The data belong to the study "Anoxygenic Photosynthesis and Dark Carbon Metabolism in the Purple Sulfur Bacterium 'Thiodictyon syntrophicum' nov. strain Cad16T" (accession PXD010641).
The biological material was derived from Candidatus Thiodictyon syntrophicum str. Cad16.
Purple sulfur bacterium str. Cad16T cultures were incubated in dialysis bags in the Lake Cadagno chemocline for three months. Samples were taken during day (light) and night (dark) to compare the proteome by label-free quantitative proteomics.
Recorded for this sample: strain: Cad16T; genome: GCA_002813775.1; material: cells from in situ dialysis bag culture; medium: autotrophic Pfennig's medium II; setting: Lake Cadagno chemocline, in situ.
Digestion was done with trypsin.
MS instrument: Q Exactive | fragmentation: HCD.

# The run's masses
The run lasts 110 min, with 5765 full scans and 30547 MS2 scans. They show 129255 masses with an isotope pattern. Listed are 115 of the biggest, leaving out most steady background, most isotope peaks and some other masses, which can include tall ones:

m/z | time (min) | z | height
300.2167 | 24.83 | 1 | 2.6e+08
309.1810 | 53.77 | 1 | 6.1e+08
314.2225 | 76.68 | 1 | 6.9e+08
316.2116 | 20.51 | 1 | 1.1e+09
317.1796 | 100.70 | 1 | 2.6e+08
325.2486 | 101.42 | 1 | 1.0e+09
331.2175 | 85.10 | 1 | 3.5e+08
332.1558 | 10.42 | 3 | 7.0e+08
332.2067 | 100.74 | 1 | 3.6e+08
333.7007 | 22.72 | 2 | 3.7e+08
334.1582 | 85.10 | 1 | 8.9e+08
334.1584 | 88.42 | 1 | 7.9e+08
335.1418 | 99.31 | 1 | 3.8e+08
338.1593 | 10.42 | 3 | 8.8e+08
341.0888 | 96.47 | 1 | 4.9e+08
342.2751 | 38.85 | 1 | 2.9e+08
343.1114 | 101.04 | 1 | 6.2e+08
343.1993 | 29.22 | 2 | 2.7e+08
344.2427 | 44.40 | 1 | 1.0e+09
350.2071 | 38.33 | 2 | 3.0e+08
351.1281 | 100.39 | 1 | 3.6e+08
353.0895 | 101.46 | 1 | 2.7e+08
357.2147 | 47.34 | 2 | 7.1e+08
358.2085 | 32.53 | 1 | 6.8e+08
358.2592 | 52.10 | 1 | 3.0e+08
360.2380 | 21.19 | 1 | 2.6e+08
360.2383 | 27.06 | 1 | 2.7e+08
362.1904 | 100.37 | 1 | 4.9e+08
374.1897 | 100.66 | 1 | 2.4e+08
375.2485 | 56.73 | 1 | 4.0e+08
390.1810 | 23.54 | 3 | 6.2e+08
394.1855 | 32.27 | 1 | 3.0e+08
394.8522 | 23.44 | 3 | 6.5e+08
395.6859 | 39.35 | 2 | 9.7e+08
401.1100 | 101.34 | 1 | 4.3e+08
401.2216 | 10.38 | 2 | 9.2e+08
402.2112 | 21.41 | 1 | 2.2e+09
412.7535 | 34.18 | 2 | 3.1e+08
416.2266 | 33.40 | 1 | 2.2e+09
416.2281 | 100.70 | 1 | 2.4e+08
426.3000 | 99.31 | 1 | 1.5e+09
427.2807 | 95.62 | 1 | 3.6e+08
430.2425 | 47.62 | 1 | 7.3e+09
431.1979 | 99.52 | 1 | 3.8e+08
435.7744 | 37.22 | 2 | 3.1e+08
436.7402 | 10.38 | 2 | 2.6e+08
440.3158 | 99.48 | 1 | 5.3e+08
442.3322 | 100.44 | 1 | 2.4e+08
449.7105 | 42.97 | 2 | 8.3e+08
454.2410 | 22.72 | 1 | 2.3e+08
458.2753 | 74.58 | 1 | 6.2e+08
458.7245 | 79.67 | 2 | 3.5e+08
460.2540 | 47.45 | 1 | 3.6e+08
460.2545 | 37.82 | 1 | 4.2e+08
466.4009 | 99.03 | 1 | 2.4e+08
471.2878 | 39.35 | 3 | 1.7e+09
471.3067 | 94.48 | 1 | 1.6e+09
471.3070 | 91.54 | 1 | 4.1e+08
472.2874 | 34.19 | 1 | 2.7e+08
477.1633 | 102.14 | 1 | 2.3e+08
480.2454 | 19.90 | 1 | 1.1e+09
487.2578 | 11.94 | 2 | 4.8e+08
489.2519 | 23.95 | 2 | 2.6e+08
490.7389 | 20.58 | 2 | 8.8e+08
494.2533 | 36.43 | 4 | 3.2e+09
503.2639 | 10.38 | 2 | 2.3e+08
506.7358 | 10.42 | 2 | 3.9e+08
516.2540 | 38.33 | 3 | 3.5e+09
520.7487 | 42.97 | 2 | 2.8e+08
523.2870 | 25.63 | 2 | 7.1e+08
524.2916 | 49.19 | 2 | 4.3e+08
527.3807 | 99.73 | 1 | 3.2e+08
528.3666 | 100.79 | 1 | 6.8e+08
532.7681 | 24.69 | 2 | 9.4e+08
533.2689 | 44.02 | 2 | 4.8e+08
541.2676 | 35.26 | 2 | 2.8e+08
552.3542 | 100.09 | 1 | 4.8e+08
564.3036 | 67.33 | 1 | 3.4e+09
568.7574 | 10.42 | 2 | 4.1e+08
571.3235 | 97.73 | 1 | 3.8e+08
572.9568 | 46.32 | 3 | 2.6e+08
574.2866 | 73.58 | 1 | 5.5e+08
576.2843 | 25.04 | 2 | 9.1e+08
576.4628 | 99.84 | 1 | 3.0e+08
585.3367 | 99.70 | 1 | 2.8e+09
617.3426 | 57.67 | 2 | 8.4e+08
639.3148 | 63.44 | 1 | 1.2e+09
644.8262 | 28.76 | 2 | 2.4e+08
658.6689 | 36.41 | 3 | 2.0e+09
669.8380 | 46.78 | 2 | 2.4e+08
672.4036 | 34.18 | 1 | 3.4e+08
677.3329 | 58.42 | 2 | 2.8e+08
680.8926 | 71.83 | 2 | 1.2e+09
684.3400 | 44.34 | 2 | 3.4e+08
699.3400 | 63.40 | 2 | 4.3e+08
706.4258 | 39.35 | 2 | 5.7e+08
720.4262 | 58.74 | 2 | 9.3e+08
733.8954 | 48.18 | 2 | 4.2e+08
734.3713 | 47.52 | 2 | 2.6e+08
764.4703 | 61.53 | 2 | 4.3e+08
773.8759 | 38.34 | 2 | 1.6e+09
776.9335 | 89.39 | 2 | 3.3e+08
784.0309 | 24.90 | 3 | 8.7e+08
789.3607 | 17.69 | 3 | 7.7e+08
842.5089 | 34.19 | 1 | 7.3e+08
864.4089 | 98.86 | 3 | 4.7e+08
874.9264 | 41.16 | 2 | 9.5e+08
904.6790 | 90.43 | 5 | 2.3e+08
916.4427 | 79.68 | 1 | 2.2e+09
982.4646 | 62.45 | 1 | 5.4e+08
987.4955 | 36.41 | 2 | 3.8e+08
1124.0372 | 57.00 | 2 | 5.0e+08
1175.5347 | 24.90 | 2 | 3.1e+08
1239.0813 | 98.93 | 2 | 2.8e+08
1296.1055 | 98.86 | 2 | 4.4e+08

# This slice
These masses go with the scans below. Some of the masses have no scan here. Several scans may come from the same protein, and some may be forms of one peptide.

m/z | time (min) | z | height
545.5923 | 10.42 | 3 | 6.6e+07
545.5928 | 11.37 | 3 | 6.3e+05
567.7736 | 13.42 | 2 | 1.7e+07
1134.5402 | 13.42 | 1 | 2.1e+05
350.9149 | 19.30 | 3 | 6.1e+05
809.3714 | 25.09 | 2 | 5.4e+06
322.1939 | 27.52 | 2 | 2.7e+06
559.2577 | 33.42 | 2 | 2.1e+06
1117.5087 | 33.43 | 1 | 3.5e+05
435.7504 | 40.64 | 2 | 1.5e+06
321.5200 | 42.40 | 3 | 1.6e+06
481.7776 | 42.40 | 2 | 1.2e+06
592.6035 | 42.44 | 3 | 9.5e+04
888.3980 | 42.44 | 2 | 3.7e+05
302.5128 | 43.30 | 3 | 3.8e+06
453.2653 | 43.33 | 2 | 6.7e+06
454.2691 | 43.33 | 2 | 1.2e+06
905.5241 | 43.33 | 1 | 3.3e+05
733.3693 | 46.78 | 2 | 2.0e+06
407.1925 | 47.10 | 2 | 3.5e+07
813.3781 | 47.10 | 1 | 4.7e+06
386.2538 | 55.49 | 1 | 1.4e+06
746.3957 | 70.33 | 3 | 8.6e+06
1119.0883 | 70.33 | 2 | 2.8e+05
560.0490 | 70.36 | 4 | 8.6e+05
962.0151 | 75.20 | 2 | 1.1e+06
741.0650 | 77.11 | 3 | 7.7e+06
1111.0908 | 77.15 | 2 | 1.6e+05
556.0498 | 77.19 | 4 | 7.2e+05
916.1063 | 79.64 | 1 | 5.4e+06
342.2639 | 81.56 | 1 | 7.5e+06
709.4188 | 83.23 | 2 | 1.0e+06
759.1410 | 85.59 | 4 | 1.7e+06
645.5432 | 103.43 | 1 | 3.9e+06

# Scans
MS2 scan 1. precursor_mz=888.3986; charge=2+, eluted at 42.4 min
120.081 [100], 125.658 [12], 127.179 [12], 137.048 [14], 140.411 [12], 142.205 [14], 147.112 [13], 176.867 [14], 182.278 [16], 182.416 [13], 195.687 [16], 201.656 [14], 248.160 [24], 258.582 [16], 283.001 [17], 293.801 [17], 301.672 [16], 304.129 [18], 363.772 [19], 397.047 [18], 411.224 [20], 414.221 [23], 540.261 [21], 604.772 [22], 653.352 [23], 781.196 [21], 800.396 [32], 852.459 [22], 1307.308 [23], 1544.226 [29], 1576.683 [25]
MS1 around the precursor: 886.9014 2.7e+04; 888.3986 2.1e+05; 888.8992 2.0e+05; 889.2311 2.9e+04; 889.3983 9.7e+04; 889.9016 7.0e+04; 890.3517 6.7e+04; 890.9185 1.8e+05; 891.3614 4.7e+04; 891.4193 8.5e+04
Identified fragments: 147.112 y1 +K, 248.160 y2 +T, 411.224 y3 +Y, 540.261 y4 +E, 653.352 y5 +L, 800.396 y6 +M[+15.9949], 120.081 imm. F
Rank 1: AAFGNSGGDAQM[+15.9949]LEYTK
Probability correct: 90%

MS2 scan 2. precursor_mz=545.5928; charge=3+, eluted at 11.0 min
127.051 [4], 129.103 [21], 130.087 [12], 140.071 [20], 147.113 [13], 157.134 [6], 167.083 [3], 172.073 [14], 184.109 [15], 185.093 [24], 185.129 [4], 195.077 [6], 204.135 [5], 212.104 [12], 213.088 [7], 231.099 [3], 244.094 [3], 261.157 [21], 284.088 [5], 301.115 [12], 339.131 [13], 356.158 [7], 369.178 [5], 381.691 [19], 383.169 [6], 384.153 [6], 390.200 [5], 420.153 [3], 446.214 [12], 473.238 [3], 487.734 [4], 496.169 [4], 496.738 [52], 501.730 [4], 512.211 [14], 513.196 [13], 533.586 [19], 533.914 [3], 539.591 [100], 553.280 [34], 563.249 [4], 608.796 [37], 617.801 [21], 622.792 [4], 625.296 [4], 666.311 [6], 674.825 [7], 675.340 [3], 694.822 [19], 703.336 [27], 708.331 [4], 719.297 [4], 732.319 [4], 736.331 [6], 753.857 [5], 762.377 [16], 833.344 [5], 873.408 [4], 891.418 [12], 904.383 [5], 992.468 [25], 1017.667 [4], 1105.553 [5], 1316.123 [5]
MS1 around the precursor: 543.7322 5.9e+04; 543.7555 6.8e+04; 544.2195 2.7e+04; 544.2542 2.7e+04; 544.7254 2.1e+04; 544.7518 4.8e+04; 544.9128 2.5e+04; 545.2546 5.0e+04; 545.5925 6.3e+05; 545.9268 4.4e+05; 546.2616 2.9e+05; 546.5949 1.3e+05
Identified fragments: 147.113 y1 +K, 204.135 y2 +G, 261.157 y3 +G, 390.200 y4 +E, 675.340 y6 +RE, 762.377 y7 +S, 381.691 y7^2, 891.418 y8 +E, 446.214 y8^2, 992.468 y9 +T, 496.738 y9^2, 1105.553 y10 +L, 553.280 y10^2, 617.801 y11^2 +E, 674.825 y12^2 +N, 703.336 y13^2 +G, 753.857 y14^2 +T, 129.103 y1-H2O, 130.087 y1-NH3, 487.734 y9-H2O^2, 608.796 y11-H2O^2, 666.311 y12-NH3^2, 694.822 y13-NH3^2, 212.104 b2-H2O, 213.088 b2-NH3, 383.169 b4-H2O, 384.153 b4-NH3, 512.211 b5-H2O, 513.196 b5-NH3, 625.296 b6-H2O, 539.591 p-H2O^3, 172.073 int. GN, 231.099 int. TE, 244.094 int. NE, 301.115 int. GNE
Rank 1: QTGNELTESREEGGK
Probability correct: 99%

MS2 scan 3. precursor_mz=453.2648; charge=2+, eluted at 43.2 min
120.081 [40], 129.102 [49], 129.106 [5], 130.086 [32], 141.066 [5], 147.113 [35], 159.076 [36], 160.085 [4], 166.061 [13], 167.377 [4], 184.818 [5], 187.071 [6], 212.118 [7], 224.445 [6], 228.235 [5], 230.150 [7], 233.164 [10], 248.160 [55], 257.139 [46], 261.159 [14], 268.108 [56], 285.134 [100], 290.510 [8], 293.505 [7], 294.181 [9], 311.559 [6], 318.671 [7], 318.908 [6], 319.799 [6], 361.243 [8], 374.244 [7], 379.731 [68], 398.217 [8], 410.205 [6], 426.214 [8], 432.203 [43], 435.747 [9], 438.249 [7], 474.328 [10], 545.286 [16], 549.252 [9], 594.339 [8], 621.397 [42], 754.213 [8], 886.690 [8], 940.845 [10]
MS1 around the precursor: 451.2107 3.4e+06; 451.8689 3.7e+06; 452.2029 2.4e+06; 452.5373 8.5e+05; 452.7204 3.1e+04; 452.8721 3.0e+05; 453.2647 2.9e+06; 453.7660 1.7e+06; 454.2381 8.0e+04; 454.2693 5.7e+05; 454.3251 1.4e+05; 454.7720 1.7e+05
Identified fragments: 147.113 y1 +K, 248.160 y2 +T, 361.243 y3 +I, 474.328 y4 +L, 621.397 y5 +F, 379.731 y6^2 +H, 285.134 b2 +FH, 432.203 b3 +F, 545.286 b4 +L, 129.102 y1-H2O, 130.086 y1-NH3, 230.150 y2-H2O, 257.139 a2, 233.164 int. FL-CO, 261.159 int. FL, 374.244 int. FLI, 398.217 int. HFL, 120.081 imm. F
Rank 1: FHFLITK
Probability correct: 99%

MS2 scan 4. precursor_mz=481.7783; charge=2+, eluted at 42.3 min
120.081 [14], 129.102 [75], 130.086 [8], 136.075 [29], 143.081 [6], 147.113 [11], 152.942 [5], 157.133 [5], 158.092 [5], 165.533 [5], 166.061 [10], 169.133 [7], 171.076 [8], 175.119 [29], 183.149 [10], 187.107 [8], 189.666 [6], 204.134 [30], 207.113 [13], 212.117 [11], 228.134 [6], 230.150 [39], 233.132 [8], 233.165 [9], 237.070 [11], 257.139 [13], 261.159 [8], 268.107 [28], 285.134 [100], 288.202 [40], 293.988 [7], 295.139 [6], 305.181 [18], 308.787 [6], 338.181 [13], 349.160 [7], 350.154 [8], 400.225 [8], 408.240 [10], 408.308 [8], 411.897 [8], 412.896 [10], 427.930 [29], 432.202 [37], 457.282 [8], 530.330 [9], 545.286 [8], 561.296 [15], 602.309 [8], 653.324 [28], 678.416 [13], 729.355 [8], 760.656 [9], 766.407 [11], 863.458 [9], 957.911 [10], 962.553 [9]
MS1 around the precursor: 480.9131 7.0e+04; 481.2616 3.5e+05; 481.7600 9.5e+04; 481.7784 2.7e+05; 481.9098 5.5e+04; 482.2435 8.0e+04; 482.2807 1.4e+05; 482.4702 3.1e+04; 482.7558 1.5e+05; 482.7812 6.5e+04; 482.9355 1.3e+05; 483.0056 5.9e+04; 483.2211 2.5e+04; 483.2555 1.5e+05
Against scan 3, the neutral mass is about 57.03 Da heavier. Recurring here: scan 3's b2, b3 and b4. Shifted by that mass, divided by the ion's charge: scan 3's y1 to 204.134 (y2 here), y2 to 305.181 (y3 here), y5 to 678.416 (y6 here), y6^2 to 408.240 (y7^2 here).
Identified fragments: 204.134 y2 +KG, 305.181 y3 +T, 678.416 y6 +FLI, 408.240 y7^2 +H, 285.134 b2 +FH, 432.202 b3 +F, 545.286 b4 +L, 187.107 y2-NH3, 257.139 a2, 120.081 imm. F
Rank 1: FHFLITKG
Probability correct: 99%

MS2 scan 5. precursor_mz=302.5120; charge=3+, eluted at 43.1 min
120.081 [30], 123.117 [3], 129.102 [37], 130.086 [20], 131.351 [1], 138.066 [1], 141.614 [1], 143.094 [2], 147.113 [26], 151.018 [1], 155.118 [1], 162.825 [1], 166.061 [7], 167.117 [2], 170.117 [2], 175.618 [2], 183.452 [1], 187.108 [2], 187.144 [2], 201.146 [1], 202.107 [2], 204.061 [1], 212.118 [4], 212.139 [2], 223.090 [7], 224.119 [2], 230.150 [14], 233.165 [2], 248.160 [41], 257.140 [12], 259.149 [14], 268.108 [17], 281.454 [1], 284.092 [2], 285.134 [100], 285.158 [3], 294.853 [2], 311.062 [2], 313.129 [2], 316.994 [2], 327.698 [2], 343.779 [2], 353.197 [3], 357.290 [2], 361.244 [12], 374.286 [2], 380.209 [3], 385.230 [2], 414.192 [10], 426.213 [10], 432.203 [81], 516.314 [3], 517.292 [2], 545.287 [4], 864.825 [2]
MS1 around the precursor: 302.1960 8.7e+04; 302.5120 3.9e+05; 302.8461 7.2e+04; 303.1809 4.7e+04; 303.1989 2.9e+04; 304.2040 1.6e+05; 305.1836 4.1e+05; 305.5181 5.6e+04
The same neutral mass as scan 3, in a different charge state and at about the same time. Recurring here: scan 3's b2, b3, b4, y1, y2 and y3.
Identified fragments: 147.113 y1 +K, 248.160 y2 +T, 361.244 y3 +I, 285.134 b2 +FH, 432.203 b3 +F, 545.287 b4 +L, 380.209 b6^2 +IT, 129.102 y1-H2O, 130.086 y1-NH3, 230.150 y2-H2O, 414.192 b3-H2O, 257.140 a2, 517.292 a4, 120.081 imm. F
Rank 1: FHFLITK
Probability correct: 99%

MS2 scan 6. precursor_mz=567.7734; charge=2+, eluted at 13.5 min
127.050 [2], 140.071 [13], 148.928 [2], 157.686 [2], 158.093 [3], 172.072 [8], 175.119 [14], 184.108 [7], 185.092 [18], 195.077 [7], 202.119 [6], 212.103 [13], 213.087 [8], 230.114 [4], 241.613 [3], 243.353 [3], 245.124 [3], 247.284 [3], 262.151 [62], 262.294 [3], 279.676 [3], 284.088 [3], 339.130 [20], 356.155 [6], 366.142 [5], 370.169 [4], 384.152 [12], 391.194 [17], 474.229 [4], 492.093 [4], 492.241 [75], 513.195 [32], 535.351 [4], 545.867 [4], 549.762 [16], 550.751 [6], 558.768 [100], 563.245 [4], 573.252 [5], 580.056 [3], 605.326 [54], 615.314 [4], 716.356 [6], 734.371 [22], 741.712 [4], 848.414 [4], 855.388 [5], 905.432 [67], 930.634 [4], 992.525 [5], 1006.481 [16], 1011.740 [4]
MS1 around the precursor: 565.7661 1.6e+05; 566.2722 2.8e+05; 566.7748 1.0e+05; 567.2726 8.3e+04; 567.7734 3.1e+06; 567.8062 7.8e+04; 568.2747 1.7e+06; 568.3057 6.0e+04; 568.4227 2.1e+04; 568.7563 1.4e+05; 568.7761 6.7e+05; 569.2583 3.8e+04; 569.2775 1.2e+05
Relative to scan 2, this peptide measures about 500.22 Da lighter. Moved by the same mass: that scan's y6 to 175.119 (y1 here), y7 to 262.151 (y2 here), y8 to 391.194 (y3 here), y9 to 492.241 (y4 here), y10 to 605.326 (y5 here).
Identified fragments: 175.119 y1 +R, 262.151 y2 +S, 391.194 y3 +E, 492.241 y4 +T, 605.326 y5 +L, 734.371 y6 +E, 848.414 y7 +N, 905.432 y8 +G, 1006.481 y9 +T, 230.114 b2 +QT, 158.093 y1-NH3, 245.124 y2-NH3, 474.229 y4-H2O, 716.356 y6-H2O, 212.103 b2-H2O, 213.087 b2-NH3, 384.152 b4-NH3, 513.195 b5-NH3, 855.388 b8-H2O, 202.119 a2, 558.768 p-H2O^2, 172.072 int. GN
Rank 1: QTGNELTESR
Probability correct: 99%

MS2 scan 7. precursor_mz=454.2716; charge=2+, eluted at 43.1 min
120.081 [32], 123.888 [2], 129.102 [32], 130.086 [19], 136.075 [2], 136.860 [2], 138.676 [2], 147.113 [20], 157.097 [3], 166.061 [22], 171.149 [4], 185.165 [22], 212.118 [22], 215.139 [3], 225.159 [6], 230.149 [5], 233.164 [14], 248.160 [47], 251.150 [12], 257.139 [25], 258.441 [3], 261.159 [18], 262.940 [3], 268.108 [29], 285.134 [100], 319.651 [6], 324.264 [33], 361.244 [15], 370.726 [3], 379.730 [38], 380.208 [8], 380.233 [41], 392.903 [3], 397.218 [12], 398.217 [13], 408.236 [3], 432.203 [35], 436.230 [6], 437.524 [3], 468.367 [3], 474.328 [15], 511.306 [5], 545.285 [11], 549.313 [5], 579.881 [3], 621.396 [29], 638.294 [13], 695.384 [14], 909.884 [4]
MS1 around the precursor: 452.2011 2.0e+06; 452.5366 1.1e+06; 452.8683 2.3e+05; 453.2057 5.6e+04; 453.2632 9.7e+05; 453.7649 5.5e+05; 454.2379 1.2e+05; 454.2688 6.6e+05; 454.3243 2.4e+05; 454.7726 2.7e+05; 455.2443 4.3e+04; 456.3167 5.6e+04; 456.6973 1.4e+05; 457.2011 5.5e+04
Identified fragments: 147.113 y1 +K, 248.160 y2 +T, 361.244 y3 +I, 474.328 y4 +L, 621.396 y5 +F, 379.730 y6^2 +H, 285.134 b2 +FH, 432.203 b3 +F, 545.285 b4 +L, 380.208 b6^2 +IT, 129.102 y1-H2O, 130.086 y1-NH3, 230.149 y2-H2O, 370.726 y6-H2O^2, 257.139 a2, 215.139 int. IT, 233.164 int. FL-CO, 261.159 int. FL, 398.217 int. HFL, 511.306 int. HFLI, 120.081 imm. F, 380.233 y6^2 iso1
Rank 1: FHFLITK picked at isotope +2
Probability correct: 99%

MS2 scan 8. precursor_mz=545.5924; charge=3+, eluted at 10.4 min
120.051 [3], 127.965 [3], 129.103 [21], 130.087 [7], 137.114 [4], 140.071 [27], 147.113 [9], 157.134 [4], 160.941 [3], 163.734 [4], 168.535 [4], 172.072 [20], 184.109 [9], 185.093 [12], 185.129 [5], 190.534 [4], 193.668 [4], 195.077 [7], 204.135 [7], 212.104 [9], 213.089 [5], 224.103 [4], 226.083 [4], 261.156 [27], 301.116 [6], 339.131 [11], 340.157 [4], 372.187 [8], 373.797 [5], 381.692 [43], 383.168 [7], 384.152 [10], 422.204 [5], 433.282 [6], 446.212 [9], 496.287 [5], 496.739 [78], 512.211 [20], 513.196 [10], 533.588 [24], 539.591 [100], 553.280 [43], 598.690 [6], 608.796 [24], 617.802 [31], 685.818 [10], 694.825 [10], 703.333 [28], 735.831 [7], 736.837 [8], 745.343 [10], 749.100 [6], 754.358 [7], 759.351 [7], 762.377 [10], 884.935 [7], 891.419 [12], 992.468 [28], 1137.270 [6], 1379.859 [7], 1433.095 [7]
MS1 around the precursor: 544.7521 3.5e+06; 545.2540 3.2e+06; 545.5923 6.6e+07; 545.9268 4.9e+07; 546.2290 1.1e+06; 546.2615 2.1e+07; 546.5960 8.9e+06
The same precursor as scan 2. Recurring here: that scan's y7^2, y8, y8^2, y9, y9^2, y10^2, y11^2 and y13^2.
Identified fragments: 147.113 y1 +K, 204.135 y2 +G, 261.156 y3 +G, 762.377 y7, 381.692 y7^2, 891.419 y8 +E, 446.212 y8^2, 992.468 y9 +T, 496.739 y9^2, 553.280 y10^2 +L, 617.802 y11^2 +E, 703.333 y13^2 +GN, 129.103 y1-H2O, 130.087 y1-NH3, 372.187 y4-H2O, 745.343 y7-NH3, 608.796 y11-H2O^2, 694.825 y13-NH3^2, 212.104 b2-H2O, 213.089 b2-NH3, 383.168 b4-H2O, 384.152 b4-NH3, 512.211 b5-H2O, 513.196 b5-NH3, 735.831 b14-H2O^2, 539.591 p-H2O^3, 172.072 int. GN, 301.116 int. GNE
Rank 1: QTGNELTESREEGGK
Probability correct: 99%

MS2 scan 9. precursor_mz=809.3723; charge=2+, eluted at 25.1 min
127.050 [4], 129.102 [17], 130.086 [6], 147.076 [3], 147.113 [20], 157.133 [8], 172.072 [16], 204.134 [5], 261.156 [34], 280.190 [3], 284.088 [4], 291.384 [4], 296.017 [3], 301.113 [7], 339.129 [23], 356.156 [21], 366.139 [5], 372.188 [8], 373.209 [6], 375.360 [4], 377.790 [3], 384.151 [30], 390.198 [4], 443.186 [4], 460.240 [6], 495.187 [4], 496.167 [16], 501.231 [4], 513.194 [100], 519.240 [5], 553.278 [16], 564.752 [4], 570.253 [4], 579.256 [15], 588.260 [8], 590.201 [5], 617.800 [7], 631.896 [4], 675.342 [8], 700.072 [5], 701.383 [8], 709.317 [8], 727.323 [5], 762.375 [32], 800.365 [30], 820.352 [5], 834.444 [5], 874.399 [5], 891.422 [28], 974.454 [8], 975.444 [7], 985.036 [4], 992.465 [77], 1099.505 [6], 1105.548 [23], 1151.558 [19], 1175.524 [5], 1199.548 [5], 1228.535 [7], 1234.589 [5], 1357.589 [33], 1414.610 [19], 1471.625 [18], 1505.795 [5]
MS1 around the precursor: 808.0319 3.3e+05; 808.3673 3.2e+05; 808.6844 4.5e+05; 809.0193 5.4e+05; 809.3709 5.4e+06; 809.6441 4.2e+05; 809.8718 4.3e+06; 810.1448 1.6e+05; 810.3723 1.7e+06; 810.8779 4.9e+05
Against scan 8, this peptide measures about 17.03 Da lighter. Shared peaks include that scan's y1, y2, y3, y7, y8, y9, y10^2 and y11^2.
Identified fragments: 147.113 y1 +K, 204.134 y2 +G, 261.156 y3 +G, 390.198 y4 +E, 519.240 y5 +E, 675.342 y6 +R, 762.375 y7 +S, 891.422 y8 +E, 992.465 y9 +T, 1105.548 y10 +L, 553.278 y10^2, 1234.589 y11 +E, 617.800 y11^2, 384.151 b4, 513.194 b5 +E, 727.323 b7 +LT, 1099.505 b10 +ESR, 1228.535 b11 +E, 1357.589 b12 +E, 1414.610 b13 +G, 1471.625 b14 +G, 129.102 y1-H2O, 130.086 y1-NH3, 372.188 y4-H2O, 501.231 y5-H2O, 974.454 y9-H2O, 975.444 y9-NH3, 366.139 b4-H2O, 495.187 b5-H2O, 496.167 b5-NH3, 709.317 b7-H2O, 356.156 a4, 800.365 p-H2O^2, 172.072 int. GN, 301.113 int. GNE
Rank 1: [-17.0265]-QTGNELTESREEGGK
Probability correct: 99%

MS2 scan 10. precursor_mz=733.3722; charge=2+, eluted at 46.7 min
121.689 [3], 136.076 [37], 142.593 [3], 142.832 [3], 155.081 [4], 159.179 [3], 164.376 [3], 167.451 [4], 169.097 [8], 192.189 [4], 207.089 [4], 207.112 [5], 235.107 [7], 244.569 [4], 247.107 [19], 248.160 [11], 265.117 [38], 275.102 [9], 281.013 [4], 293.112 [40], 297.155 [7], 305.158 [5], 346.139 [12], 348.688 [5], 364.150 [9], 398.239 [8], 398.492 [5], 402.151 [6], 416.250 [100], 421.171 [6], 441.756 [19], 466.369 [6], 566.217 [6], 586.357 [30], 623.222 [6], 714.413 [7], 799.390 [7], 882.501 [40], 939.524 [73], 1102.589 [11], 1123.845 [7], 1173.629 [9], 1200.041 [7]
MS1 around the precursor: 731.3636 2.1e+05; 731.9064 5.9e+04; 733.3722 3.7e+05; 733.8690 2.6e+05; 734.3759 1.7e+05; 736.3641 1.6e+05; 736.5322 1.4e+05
Identified fragments: 248.160 y2 +TK, 416.250 y4 +PA, 586.357 y6 +GL, 714.413 y7 +Q, 882.501 y9 +PA, 441.756 y9^2, 939.524 y10 +G, 1102.589 y11 +Y, 1173.629 y12 +A, 293.112 b2 +EY, 364.150 b3 +A, 398.239 y4-H2O, 275.102 b2-H2O, 346.139 b3-H2O, 566.217 b5-H2O, 265.117 a2, 155.081 int. GP, 169.097 int. PA, 207.112 int. YA-CO, 235.107 int. YA, 297.155 int. PAQ, 136.076 imm. Y
Rank 1: EYAYGPAQGLPATK
Probability correct: 99%

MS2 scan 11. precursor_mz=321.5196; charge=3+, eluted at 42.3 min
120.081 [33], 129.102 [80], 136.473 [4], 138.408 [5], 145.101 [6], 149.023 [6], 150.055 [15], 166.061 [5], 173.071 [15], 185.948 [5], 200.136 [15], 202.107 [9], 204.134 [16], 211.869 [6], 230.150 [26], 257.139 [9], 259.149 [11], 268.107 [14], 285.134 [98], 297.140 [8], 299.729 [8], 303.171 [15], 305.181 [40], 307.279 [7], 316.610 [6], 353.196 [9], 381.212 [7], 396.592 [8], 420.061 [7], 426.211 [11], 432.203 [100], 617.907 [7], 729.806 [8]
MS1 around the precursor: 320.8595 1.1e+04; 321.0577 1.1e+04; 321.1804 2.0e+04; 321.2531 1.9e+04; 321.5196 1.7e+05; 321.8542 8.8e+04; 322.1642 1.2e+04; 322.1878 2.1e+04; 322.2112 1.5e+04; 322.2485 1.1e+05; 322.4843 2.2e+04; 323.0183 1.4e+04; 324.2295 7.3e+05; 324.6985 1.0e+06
The same neutral mass as scan 4, in a different charge state and at about the same time. The peaks in common include scan 4's b2, b3, y2 and y3.
Identified fragments: 204.134 y2 +KG, 305.181 y3 +T, 285.134 b2 +FH, 432.203 b3 +F, 257.139 a2, 230.150 int. TK, 120.081 imm. F
Rank 1: FHFLITKG
Probability correct: 95%

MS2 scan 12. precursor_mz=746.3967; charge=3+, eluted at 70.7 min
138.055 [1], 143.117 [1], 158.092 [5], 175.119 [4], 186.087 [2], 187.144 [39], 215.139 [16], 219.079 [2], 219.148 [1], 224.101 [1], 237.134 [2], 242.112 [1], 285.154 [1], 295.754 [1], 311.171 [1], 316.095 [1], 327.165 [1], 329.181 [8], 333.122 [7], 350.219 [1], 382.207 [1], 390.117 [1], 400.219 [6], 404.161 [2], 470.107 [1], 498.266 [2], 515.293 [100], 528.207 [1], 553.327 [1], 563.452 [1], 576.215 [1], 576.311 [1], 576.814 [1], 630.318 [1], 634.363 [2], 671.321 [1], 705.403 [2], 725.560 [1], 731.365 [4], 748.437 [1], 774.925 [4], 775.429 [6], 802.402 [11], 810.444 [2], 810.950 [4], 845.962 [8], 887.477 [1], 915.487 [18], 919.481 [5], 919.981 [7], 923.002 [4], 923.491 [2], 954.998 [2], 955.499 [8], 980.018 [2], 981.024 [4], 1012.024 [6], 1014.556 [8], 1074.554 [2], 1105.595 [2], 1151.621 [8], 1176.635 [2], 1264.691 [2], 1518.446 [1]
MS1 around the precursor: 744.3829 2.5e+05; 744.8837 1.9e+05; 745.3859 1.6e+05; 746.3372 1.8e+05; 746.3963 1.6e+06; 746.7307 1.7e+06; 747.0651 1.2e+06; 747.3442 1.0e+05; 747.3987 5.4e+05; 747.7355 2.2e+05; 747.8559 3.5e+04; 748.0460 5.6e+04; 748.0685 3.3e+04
Identified fragments: 175.119 y1 +R, 515.293 y5, 630.318 y6 +D, 731.365 y7 +T, 802.402 y8 +A, 915.487 y9 +I, 1014.556 y10 +V, 1151.621 y11 +H, 576.311 y11^2, 1264.691 y12 +L, 774.925 y15^2 +GQV, 810.444 y16^2 +A, 845.962 y17^2 +A, 919.481 y18^2 +M[+15.9949], 954.998 y19^2 +A, 1012.024 y20^2 +N, 215.139 b2 +TL, 329.181 b3 +N, 400.219 b4 +A, 158.092 y1-NH3, 498.266 y5-NH3, 887.477 y18-CH4SO^2, 923.002 y19-CH4SO^2, 980.018 y20-CH4SO^2, 311.171 b3-H2O, 382.207 b4-H2O, 671.321 b7-H2O, 187.144 a2, 186.087 int. NA, 219.079 int. AM[+15.9949], 224.101 int. PGS-H2O, 237.134 int. HV, 242.112 int. PGS, 285.154 int. GQV, 333.122 int. NAM[+15.9949], 350.219 int. VLH, 404.161 int. NAM[+15.9949]A, 576.814 y11^2 iso1, 775.429 y15^2 iso1, 919.981 y18^2 iso1
Rank 1: TLNAM[+15.9949]AAGQVLHVIATDPGSVR
Probability correct: 99%

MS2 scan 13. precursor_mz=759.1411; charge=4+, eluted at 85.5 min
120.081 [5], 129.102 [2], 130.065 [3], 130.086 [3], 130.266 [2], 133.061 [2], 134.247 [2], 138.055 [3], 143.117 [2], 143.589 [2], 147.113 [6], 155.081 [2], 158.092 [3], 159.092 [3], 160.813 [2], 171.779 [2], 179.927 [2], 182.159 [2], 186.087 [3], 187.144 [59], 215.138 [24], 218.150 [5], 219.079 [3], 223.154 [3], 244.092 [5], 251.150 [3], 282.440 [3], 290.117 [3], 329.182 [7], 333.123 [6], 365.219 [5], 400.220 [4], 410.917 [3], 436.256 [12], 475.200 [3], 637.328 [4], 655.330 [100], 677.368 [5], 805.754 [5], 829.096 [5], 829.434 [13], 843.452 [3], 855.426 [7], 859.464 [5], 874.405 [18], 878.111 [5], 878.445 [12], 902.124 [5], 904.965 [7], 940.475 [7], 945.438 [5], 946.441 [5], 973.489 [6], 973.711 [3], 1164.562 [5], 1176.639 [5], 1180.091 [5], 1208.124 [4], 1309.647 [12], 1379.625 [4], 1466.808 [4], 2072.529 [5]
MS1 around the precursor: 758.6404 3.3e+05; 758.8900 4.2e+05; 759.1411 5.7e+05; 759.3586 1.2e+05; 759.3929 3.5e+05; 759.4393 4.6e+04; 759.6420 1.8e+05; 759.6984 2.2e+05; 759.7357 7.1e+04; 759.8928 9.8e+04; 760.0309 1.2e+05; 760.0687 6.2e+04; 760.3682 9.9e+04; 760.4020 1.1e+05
Identified fragments: 147.113 y1 +K, 218.150 y2 +A, 365.219 y3 +F, 436.256 y4 +A, 1309.647 y12, 655.330 y12^2, 855.426 y16^2, 904.965 y17^2 +V, 829.096 y24^3, 878.111 y25^3 +M[+15.9949], 215.138 b2 +TL, 329.182 b3 +N, 400.220 b4 +A, 874.405 b9, 973.489 b10 +V, 129.102 y1-H2O, 130.086 y1-NH3, 187.144 a2, 155.081 int. PG, 158.092 int. NA-CO, 186.087 int. NA, 219.079 int. AM[+15.9949], 223.154 int. LH-CO, 251.150 int. LH, 290.117 int. AM[+15.9949]A, 333.123 int. NAM[+15.9949], 120.081 imm. F, 829.434 y24^3 iso1, 878.445 y25^3 iso1
Rank 1: TLNAM[+15.9949]AAGQVLHVIATDPGSVRDFDAFAK picked at isotope +2
Probability correct: 90%

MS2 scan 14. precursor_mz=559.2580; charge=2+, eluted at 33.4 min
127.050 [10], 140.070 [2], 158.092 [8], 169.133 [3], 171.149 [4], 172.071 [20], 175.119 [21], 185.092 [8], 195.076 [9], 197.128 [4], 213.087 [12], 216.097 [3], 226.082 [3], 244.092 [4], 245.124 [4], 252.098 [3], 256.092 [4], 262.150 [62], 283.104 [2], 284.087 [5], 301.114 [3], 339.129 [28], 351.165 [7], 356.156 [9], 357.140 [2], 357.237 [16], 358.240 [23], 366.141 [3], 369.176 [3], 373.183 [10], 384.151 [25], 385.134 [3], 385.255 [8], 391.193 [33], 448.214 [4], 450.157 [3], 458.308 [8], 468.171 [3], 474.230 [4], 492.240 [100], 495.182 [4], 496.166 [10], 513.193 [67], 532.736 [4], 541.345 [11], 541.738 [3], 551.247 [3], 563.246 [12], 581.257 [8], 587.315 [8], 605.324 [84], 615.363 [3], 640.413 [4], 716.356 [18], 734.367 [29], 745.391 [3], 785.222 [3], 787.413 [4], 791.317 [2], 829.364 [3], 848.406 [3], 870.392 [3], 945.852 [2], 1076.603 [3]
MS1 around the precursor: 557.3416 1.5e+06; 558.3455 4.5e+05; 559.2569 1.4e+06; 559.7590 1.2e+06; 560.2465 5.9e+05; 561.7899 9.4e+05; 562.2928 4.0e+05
Compared with scan 6, the neutral mass is about 17.03 Da lighter. Recurring here: that scan's y1, y2, y3, y4, y5, y6 and y7. Shifted by that mass: that scan's b2 to 213.087.
Identified fragments: 175.119 y1 +R, 262.150 y2 +S, 391.193 y3 +E, 492.240 y4 +T, 605.324 y5 +L, 734.367 y6 +E, 848.406 y7 +N, 213.087 b2 +[-17.0265]-QT, 384.151 b4 +GN, 513.193 b5 +E, 158.092 y1-NH3, 245.124 y2-NH3, 373.183 y3-H2O, 474.230 y4-H2O, 587.315 y5-H2O, 716.356 y6-H2O, 195.076 b2-H2O, 252.098 b3-H2O, 366.141 b4-H2O, 495.182 b5-H2O, 496.166 b5-NH3, 185.092 a2, 356.156 a4, 172.071 int. GN, 216.097 int. NE-CO, 226.082 int. NE-H2O, 244.092 int. NE, 283.104 int. GNE-H2O, 301.114 int. GNE
Rank 1: [-17.0265]-QTGNELTESR
Probability correct: 99%

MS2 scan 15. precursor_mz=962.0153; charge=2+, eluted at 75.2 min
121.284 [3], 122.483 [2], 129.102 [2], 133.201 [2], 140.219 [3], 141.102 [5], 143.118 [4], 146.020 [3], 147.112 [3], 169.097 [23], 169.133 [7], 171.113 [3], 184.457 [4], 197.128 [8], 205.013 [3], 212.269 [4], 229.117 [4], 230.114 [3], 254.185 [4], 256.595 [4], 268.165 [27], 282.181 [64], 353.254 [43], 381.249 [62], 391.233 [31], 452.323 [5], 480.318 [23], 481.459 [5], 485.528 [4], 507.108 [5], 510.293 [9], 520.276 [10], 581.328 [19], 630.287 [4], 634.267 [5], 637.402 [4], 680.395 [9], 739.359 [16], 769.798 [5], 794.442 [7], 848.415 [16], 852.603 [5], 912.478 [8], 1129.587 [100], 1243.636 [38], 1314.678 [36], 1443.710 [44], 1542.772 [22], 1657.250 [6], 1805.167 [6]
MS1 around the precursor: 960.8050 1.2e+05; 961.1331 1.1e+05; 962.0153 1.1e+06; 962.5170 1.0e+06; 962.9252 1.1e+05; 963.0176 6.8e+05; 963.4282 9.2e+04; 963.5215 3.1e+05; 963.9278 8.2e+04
Identified fragments: 147.112 y1 +K, 391.233 y3 +PF, 520.276 y4 +E, 848.415 y7 +AQE, 1129.587 y10 +PAL, 1243.636 y11 +N, 1314.678 y12 +A, 1443.710 y13 +E, 1542.772 y14 +V, 912.478 y17^2 +PAL, 197.128 b2 +VP, 268.165 b3 +A, 381.249 b4 +L, 480.318 b5 +V, 680.395 b7 +EA, 794.442 b8 +N, 129.102 y1-H2O, 169.133 a2, 353.254 a4, 452.323 a5, 141.102 int. PA-CO, 169.097 int. PA, 229.117 int. VE, 282.181 int. PAL, 510.293 int. PALVE, 581.328 int. PALVEA
Rank 1: VPALVEANPALAQEEPFK
Probability correct: 99%

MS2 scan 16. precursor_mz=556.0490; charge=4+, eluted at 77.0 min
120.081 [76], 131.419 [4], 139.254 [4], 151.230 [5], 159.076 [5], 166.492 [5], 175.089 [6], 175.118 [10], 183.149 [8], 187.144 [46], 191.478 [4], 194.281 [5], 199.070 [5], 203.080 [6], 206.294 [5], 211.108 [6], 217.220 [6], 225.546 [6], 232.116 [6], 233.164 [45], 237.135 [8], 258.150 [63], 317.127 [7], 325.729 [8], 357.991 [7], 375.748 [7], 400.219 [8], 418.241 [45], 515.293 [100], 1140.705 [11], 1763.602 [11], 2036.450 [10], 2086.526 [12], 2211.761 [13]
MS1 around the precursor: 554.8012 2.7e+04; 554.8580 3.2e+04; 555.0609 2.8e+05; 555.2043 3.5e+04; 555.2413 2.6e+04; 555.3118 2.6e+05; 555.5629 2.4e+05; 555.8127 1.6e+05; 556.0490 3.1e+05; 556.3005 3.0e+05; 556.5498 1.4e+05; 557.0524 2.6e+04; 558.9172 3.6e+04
Against scan 12, this peptide measures about 16.00 Da lighter. Recurring here: that scan's b4, y1 and y5.
Identified fragments: 175.118 y1 +R, 418.241 y4 +GSV, 515.293 y5 +P, 258.150 y5^2, 400.219 b4, 187.144 a2, 237.135 int. HV, 317.127 int. NAM
Rank 1: TLNAMAAGQVLHVIATDPGSVR
Probability correct: 60%

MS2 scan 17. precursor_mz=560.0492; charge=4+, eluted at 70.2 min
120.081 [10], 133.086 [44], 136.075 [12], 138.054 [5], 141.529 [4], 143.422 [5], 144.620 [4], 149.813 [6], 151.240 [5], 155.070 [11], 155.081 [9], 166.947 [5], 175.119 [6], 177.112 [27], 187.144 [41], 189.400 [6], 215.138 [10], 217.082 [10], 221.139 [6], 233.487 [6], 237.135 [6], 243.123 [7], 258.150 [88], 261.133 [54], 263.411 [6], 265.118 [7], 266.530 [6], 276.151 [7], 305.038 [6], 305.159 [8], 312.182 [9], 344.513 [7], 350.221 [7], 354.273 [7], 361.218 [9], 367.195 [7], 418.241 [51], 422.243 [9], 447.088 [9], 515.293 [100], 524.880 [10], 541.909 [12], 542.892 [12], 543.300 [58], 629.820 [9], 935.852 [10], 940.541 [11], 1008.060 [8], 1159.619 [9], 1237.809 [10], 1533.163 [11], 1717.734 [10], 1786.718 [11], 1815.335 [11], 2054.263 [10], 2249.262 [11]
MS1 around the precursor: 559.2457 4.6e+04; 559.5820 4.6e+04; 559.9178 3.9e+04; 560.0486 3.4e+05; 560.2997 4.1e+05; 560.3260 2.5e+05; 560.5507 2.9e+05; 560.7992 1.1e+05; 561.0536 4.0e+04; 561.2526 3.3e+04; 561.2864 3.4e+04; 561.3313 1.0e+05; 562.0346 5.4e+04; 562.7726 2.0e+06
The same neutral mass as scan 12, in a different charge state and at about the same time. The peaks in common include scan 12's b2, y1 and y5.
Identified fragments: 175.119 y1 +R, 361.218 y3 +SV, 418.241 y4 +G, 515.293 y5 +P, 258.150 y5^2, 422.243 y12^3, 215.138 b2 +TL, 1159.619 b12-CH4SO, 187.144 a2, 350.221 int. VLH
Rank 1: TLNAM[+15.9949]AAGQVLHVIATDPGSVR
Probability correct: 90%

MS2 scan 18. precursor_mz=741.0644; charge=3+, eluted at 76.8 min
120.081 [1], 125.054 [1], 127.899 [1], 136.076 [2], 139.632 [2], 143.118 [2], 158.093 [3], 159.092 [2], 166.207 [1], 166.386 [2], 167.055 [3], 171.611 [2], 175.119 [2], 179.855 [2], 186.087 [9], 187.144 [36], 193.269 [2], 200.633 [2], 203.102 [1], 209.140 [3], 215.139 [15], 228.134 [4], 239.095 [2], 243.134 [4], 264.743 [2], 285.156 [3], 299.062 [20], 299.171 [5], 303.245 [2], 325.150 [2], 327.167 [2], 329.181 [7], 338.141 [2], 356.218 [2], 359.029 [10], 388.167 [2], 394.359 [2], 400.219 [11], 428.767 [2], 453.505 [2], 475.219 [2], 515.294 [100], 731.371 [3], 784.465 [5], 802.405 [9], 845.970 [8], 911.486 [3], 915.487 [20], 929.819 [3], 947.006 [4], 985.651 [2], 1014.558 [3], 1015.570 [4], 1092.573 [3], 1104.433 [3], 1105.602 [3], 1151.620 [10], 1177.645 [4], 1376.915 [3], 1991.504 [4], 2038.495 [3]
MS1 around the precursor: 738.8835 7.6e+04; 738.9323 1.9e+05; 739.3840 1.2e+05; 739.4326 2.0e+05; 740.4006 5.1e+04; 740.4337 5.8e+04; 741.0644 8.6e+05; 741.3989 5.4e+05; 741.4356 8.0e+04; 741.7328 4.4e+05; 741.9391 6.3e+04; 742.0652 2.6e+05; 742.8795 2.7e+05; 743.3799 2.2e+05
Compared with scan 17, the neutral mass is about 16.00 Da lighter. Recurring here: that scan's b2, y1 and y5.
Identified fragments: 175.119 y1 +R, 515.294 y5, 731.371 y7 +TD, 802.405 y8 +A, 915.487 y9 +I, 1014.558 y10 +V, 1151.620 y11 +H, 845.970 y17^2, 911.486 y18^2 +M, 947.006 y19^2 +A, 215.139 b2 +TL, 329.181 b3 +N, 400.219 b4 +A, 158.093 y1-NH3, 187.144 a2, 186.087 int. NA, 228.134 int. LN, 285.156 int. GQV, 299.171 int. LNA, 388.167 int. NAMA
Rank 1: TLNAMAAGQVLHVIATDPGSVR
Probability correct: 99%

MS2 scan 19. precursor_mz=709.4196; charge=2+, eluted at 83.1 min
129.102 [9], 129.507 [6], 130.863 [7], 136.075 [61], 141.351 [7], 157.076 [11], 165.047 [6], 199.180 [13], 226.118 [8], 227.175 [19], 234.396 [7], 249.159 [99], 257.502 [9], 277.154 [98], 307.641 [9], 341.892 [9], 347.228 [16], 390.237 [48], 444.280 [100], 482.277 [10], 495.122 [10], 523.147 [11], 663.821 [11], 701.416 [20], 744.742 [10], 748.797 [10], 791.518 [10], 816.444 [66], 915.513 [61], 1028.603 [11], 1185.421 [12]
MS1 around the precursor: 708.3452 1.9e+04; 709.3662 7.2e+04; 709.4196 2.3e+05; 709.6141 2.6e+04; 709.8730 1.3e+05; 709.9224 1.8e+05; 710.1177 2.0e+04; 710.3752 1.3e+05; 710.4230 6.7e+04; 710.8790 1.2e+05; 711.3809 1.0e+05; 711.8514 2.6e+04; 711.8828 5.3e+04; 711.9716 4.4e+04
Identified fragments: 347.228 y3 +TVK, 444.280 y4 +P, 701.416 y7 +GSI, 816.444 y8 +D, 915.513 y9 +V, 1028.603 y10 +L, 277.154 b2 +YL, 390.237 b3 +L, 129.102 y1-H2O, 249.159 a2, 199.180 int. LL-CO, 227.175 int. LL, 136.075 imm. Y
Rank 1: YLLLVDGSIPTVK
Probability correct: 99%

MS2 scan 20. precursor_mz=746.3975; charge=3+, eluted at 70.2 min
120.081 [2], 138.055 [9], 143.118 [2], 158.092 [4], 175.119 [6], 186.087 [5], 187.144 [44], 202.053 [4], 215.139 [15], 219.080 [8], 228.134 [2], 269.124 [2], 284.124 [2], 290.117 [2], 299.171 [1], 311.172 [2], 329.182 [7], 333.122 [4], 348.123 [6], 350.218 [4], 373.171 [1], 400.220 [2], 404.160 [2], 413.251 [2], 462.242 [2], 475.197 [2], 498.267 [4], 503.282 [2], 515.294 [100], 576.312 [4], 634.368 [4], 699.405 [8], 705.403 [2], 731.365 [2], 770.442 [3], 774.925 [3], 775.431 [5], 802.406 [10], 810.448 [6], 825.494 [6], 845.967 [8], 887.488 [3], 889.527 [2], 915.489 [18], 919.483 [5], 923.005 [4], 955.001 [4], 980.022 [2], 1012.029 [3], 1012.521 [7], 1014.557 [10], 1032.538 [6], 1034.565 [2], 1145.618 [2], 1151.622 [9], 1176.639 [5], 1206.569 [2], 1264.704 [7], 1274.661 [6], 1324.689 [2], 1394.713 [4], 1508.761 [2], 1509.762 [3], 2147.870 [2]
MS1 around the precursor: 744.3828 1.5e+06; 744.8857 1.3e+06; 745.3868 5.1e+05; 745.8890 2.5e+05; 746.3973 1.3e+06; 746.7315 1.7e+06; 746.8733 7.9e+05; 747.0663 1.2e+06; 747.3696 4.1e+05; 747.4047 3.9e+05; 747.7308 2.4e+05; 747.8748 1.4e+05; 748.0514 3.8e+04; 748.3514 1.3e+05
Same precursor as scan 12. Recurring here: scan 12's y11^2, y12, y15^2, y16^2, y17^2, y18^2, y19^2 and y20^2.
Identified fragments: 175.119 y1 +R, 515.294 y5, 731.365 y7 +TD, 802.406 y8 +A, 915.489 y9 +I, 1014.557 y10 +V, 1151.622 y11 +H, 576.312 y11^2, 1264.704 y12 +L, 774.925 y15^2 +GQV, 810.448 y16^2 +A, 845.967 y17^2 +A, 919.483 y18^2 +M[+15.9949], 955.001 y19^2 +A, 1012.029 y20^2 +N, 215.139 b2 +TL, 329.182 b3 +N, 400.220 b4 +A, 158.092 y1-NH3, 498.267 y5-NH3, 887.488 y18-CH4SO^2, 923.005 y19-CH4SO^2, 980.022 y20-CH4SO^2, 311.172 b3-H2O, 187.144 a2, 186.087 int. NA, 228.134 int. LN, 290.117 int. AM[+15.9949]A, 299.171 int. LNA, 333.122 int. NAM[+15.9949], 350.218 int. VLH, 404.160 int. NAM[+15.9949]A, 775.431 y15^2 iso1
Rank 1: TLNAM[+15.9949]AAGQVLHVIATDPGSVR
Probability correct: 99%
Probably co-isolated: AM[+15.9949]EIDFAPVLQDK, 2+, precursor 746.87. Ions: 219.080 b2, 348.123 b3, 503.282 y4, 699.405 y6, 770.442 y7, 1032.538 y9, 1145.618 y10, 1274.661 y11

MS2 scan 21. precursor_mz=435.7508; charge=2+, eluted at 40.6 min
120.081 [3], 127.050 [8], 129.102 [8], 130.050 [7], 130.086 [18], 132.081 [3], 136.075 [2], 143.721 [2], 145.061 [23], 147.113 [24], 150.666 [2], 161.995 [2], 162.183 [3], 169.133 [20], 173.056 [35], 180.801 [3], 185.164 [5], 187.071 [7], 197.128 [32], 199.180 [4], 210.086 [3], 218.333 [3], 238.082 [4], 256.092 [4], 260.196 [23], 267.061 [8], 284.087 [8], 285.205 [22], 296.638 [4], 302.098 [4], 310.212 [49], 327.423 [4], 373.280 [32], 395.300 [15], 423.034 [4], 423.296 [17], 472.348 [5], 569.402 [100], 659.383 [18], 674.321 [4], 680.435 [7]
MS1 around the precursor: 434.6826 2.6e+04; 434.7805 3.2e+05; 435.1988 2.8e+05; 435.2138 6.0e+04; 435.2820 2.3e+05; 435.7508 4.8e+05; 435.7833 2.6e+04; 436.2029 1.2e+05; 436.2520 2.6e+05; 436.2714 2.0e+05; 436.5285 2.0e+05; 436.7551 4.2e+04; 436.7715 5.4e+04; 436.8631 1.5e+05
Identified fragments: 147.113 y1 +K, 260.196 y2 +I, 373.280 y3 +L, 472.348 y4 +V, 569.402 y5 +P, 285.205 y5^2, 173.056 b2 +DG, 302.098 b3 +E, 129.102 y1-H2O, 130.086 y1-NH3, 680.435 y6-H2O, 284.087 b3-H2O, 145.061 a2, 169.133 int. PV-CO, 187.071 int. GE, 197.128 int. PV, 310.212 int. PVL, 423.296 int. PVLI
Rank 1: DGEPVLIK
Probability correct: 99%

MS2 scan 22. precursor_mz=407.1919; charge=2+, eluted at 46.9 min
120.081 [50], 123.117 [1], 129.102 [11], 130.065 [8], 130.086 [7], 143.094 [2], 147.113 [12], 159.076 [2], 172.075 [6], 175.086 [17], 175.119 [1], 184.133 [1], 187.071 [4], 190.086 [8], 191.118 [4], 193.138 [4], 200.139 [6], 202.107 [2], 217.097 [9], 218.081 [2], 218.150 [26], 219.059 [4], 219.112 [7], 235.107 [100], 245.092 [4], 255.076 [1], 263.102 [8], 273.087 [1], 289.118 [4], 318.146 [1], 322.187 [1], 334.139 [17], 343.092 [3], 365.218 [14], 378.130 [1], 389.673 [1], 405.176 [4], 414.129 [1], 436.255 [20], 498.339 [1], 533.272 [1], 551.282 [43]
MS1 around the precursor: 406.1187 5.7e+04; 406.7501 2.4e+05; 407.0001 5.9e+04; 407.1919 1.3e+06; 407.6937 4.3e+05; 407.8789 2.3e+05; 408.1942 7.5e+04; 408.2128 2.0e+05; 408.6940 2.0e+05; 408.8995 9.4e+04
Identified fragments: 147.113 y1 +K, 218.150 y2 +A, 365.218 y3 +F, 436.255 y4 +A, 551.282 y5 +D, 263.102 b2 +DF, 378.130 b3 +D, 129.102 y1-H2O, 130.086 y1-NH3, 200.139 y2-H2O, 533.272 y5-H2O, 245.092 b2-H2O, 235.107 a2, 159.076 int. DA-CO, 187.071 int. DA, 191.118 int. AF-CO, 219.112 int. AF, 334.139 int. FDA, 405.176 int. DAFA, 120.081 imm. F
Rank 1: DFDAFAK
Probability correct: 99%

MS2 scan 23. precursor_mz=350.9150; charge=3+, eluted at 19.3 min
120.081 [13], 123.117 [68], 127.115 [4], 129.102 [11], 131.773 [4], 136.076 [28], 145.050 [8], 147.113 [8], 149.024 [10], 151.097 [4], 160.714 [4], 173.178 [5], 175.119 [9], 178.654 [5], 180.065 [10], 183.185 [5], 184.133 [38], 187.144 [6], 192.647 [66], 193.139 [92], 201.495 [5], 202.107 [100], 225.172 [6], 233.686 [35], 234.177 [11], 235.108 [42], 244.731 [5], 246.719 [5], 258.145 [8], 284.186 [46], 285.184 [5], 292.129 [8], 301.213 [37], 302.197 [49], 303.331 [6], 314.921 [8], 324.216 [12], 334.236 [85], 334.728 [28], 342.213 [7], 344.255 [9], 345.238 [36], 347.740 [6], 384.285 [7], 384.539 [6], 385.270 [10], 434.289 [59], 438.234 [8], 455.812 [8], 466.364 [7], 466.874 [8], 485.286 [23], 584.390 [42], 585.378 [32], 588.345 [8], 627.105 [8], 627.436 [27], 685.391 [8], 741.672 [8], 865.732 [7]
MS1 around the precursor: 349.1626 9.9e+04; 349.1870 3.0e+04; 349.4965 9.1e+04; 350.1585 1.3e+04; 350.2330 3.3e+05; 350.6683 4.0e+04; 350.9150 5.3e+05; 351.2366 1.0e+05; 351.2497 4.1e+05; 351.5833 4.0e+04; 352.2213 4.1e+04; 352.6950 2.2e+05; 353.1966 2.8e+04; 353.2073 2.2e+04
Identified fragments: -
Rank 1: not identified

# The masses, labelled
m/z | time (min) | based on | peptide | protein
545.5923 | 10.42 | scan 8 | QTGNELTESREEGGK | SirA family protein (A0A2K8UAU5)
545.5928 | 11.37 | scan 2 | QTGNELTESREEGGK | SirA family protein (A0A2K8UAU5)
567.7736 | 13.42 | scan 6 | QTGNELTESR | SirA family protein (A0A2K8UAU5)
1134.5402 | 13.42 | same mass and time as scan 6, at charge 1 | QTGNELTESR | SirA family protein (A0A2K8UAU5)
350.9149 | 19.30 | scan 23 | no label | -
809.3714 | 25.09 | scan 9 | [-17.0265]-QTGNELTESREEGGK | SirA family protein (A0A2K8UAU5)
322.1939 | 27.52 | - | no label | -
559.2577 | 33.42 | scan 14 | [-17.0265]-QTGNELTESR | SirA family protein (A0A2K8UAU5)
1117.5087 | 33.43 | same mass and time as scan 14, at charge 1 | [-17.0265]-QTGNELTESR | SirA family protein (A0A2K8UAU5)
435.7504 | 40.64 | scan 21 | DGEPVLIK | HAD family hydrolase (A0A2K8UAN8)
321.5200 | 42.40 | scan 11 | FHFLITKG | SirA family protein (A0A2K8UAU5)
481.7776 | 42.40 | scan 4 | FHFLITKG | SirA family protein (A0A2K8UAU5)
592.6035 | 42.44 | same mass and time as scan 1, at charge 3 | AAFGNSGGDAQM[+15.9949]LEYTK | HAD family hydrolase (A0A2K8UAN8)
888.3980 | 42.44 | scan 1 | AAFGNSGGDAQM[+15.9949]LEYTK | HAD family hydrolase (A0A2K8UAN8)
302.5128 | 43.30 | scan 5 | FHFLITK | SirA family protein (A0A2K8UAU5)
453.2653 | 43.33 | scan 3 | FHFLITK | SirA family protein (A0A2K8UAU5)
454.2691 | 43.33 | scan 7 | FHFLITK picked at isotope +2 | SirA family protein (A0A2K8UAU5)
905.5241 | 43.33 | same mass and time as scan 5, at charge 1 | FHFLITK | SirA family protein (A0A2K8UAU5)
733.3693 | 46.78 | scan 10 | EYAYGPAQGLPATK | HAD family hydrolase (A0A2K8UAN8)
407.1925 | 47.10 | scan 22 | DFDAFAK | SirA family protein (A0A2K8UAU5)
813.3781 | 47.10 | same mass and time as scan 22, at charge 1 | DFDAFAK | SirA family protein (A0A2K8UAU5)
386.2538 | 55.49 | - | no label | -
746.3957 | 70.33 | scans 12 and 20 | TLNAM[+15.9949]AAGQVLHVIATDPGSVR | SirA family protein (A0A2K8UAU5)
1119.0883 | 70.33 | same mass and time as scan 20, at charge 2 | TLNAM[+15.9949]AAGQVLHVIATDPGSVR | SirA family protein (A0A2K8UAU5)
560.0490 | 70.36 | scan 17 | TLNAM[+15.9949]AAGQVLHVIATDPGSVR | SirA family protein (A0A2K8UAU5)
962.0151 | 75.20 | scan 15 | VPALVEANPALAQEEPFK | HAD family hydrolase (A0A2K8UAN8)
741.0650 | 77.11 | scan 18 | TLNAMAAGQVLHVIATDPGSVR | SirA family protein (A0A2K8UAU5)
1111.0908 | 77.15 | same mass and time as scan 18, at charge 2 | TLNAMAAGQVLHVIATDPGSVR | SirA family protein (A0A2K8UAU5)
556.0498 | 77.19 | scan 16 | TLNAMAAGQVLHVIATDPGSVR (uncertain) | SirA family protein (A0A2K8UAU5), if the peptide is right
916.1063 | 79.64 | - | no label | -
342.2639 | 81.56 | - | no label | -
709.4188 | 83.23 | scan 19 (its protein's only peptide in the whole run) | YLLLVDGSIPTVK | hydrogenase (acceptor) (A0A2K8UB39) (rests on one peptide)
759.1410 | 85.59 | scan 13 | TLNAM[+15.9949]AAGQVLHVIATDPGSVRDFDAFAK picked at isotope +2 | SirA family protein (A0A2K8UAU5)
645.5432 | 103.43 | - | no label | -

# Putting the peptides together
- Scans 1, 10, 15 and 21: 4 peptides of HAD family hydrolase (THSYN_18010, A0A2K8UAN8, Candidatus Thiodictyon). These scans cover residues 93-110, 229-236, 263-279 and 298-311 of its 344 residues.
- Scans 2, 3, 4, 5, 6, 7, 8, 9, 11, 12, 13, 14, 17, 18, 20 and 22: 7 peptides of SirA family protein (THSYN_17315, A0A2K8UAU5, Candidatus Thiodictyon). These scans cover residues 24-75 of its 75 residues. Scan 16 may belong here too.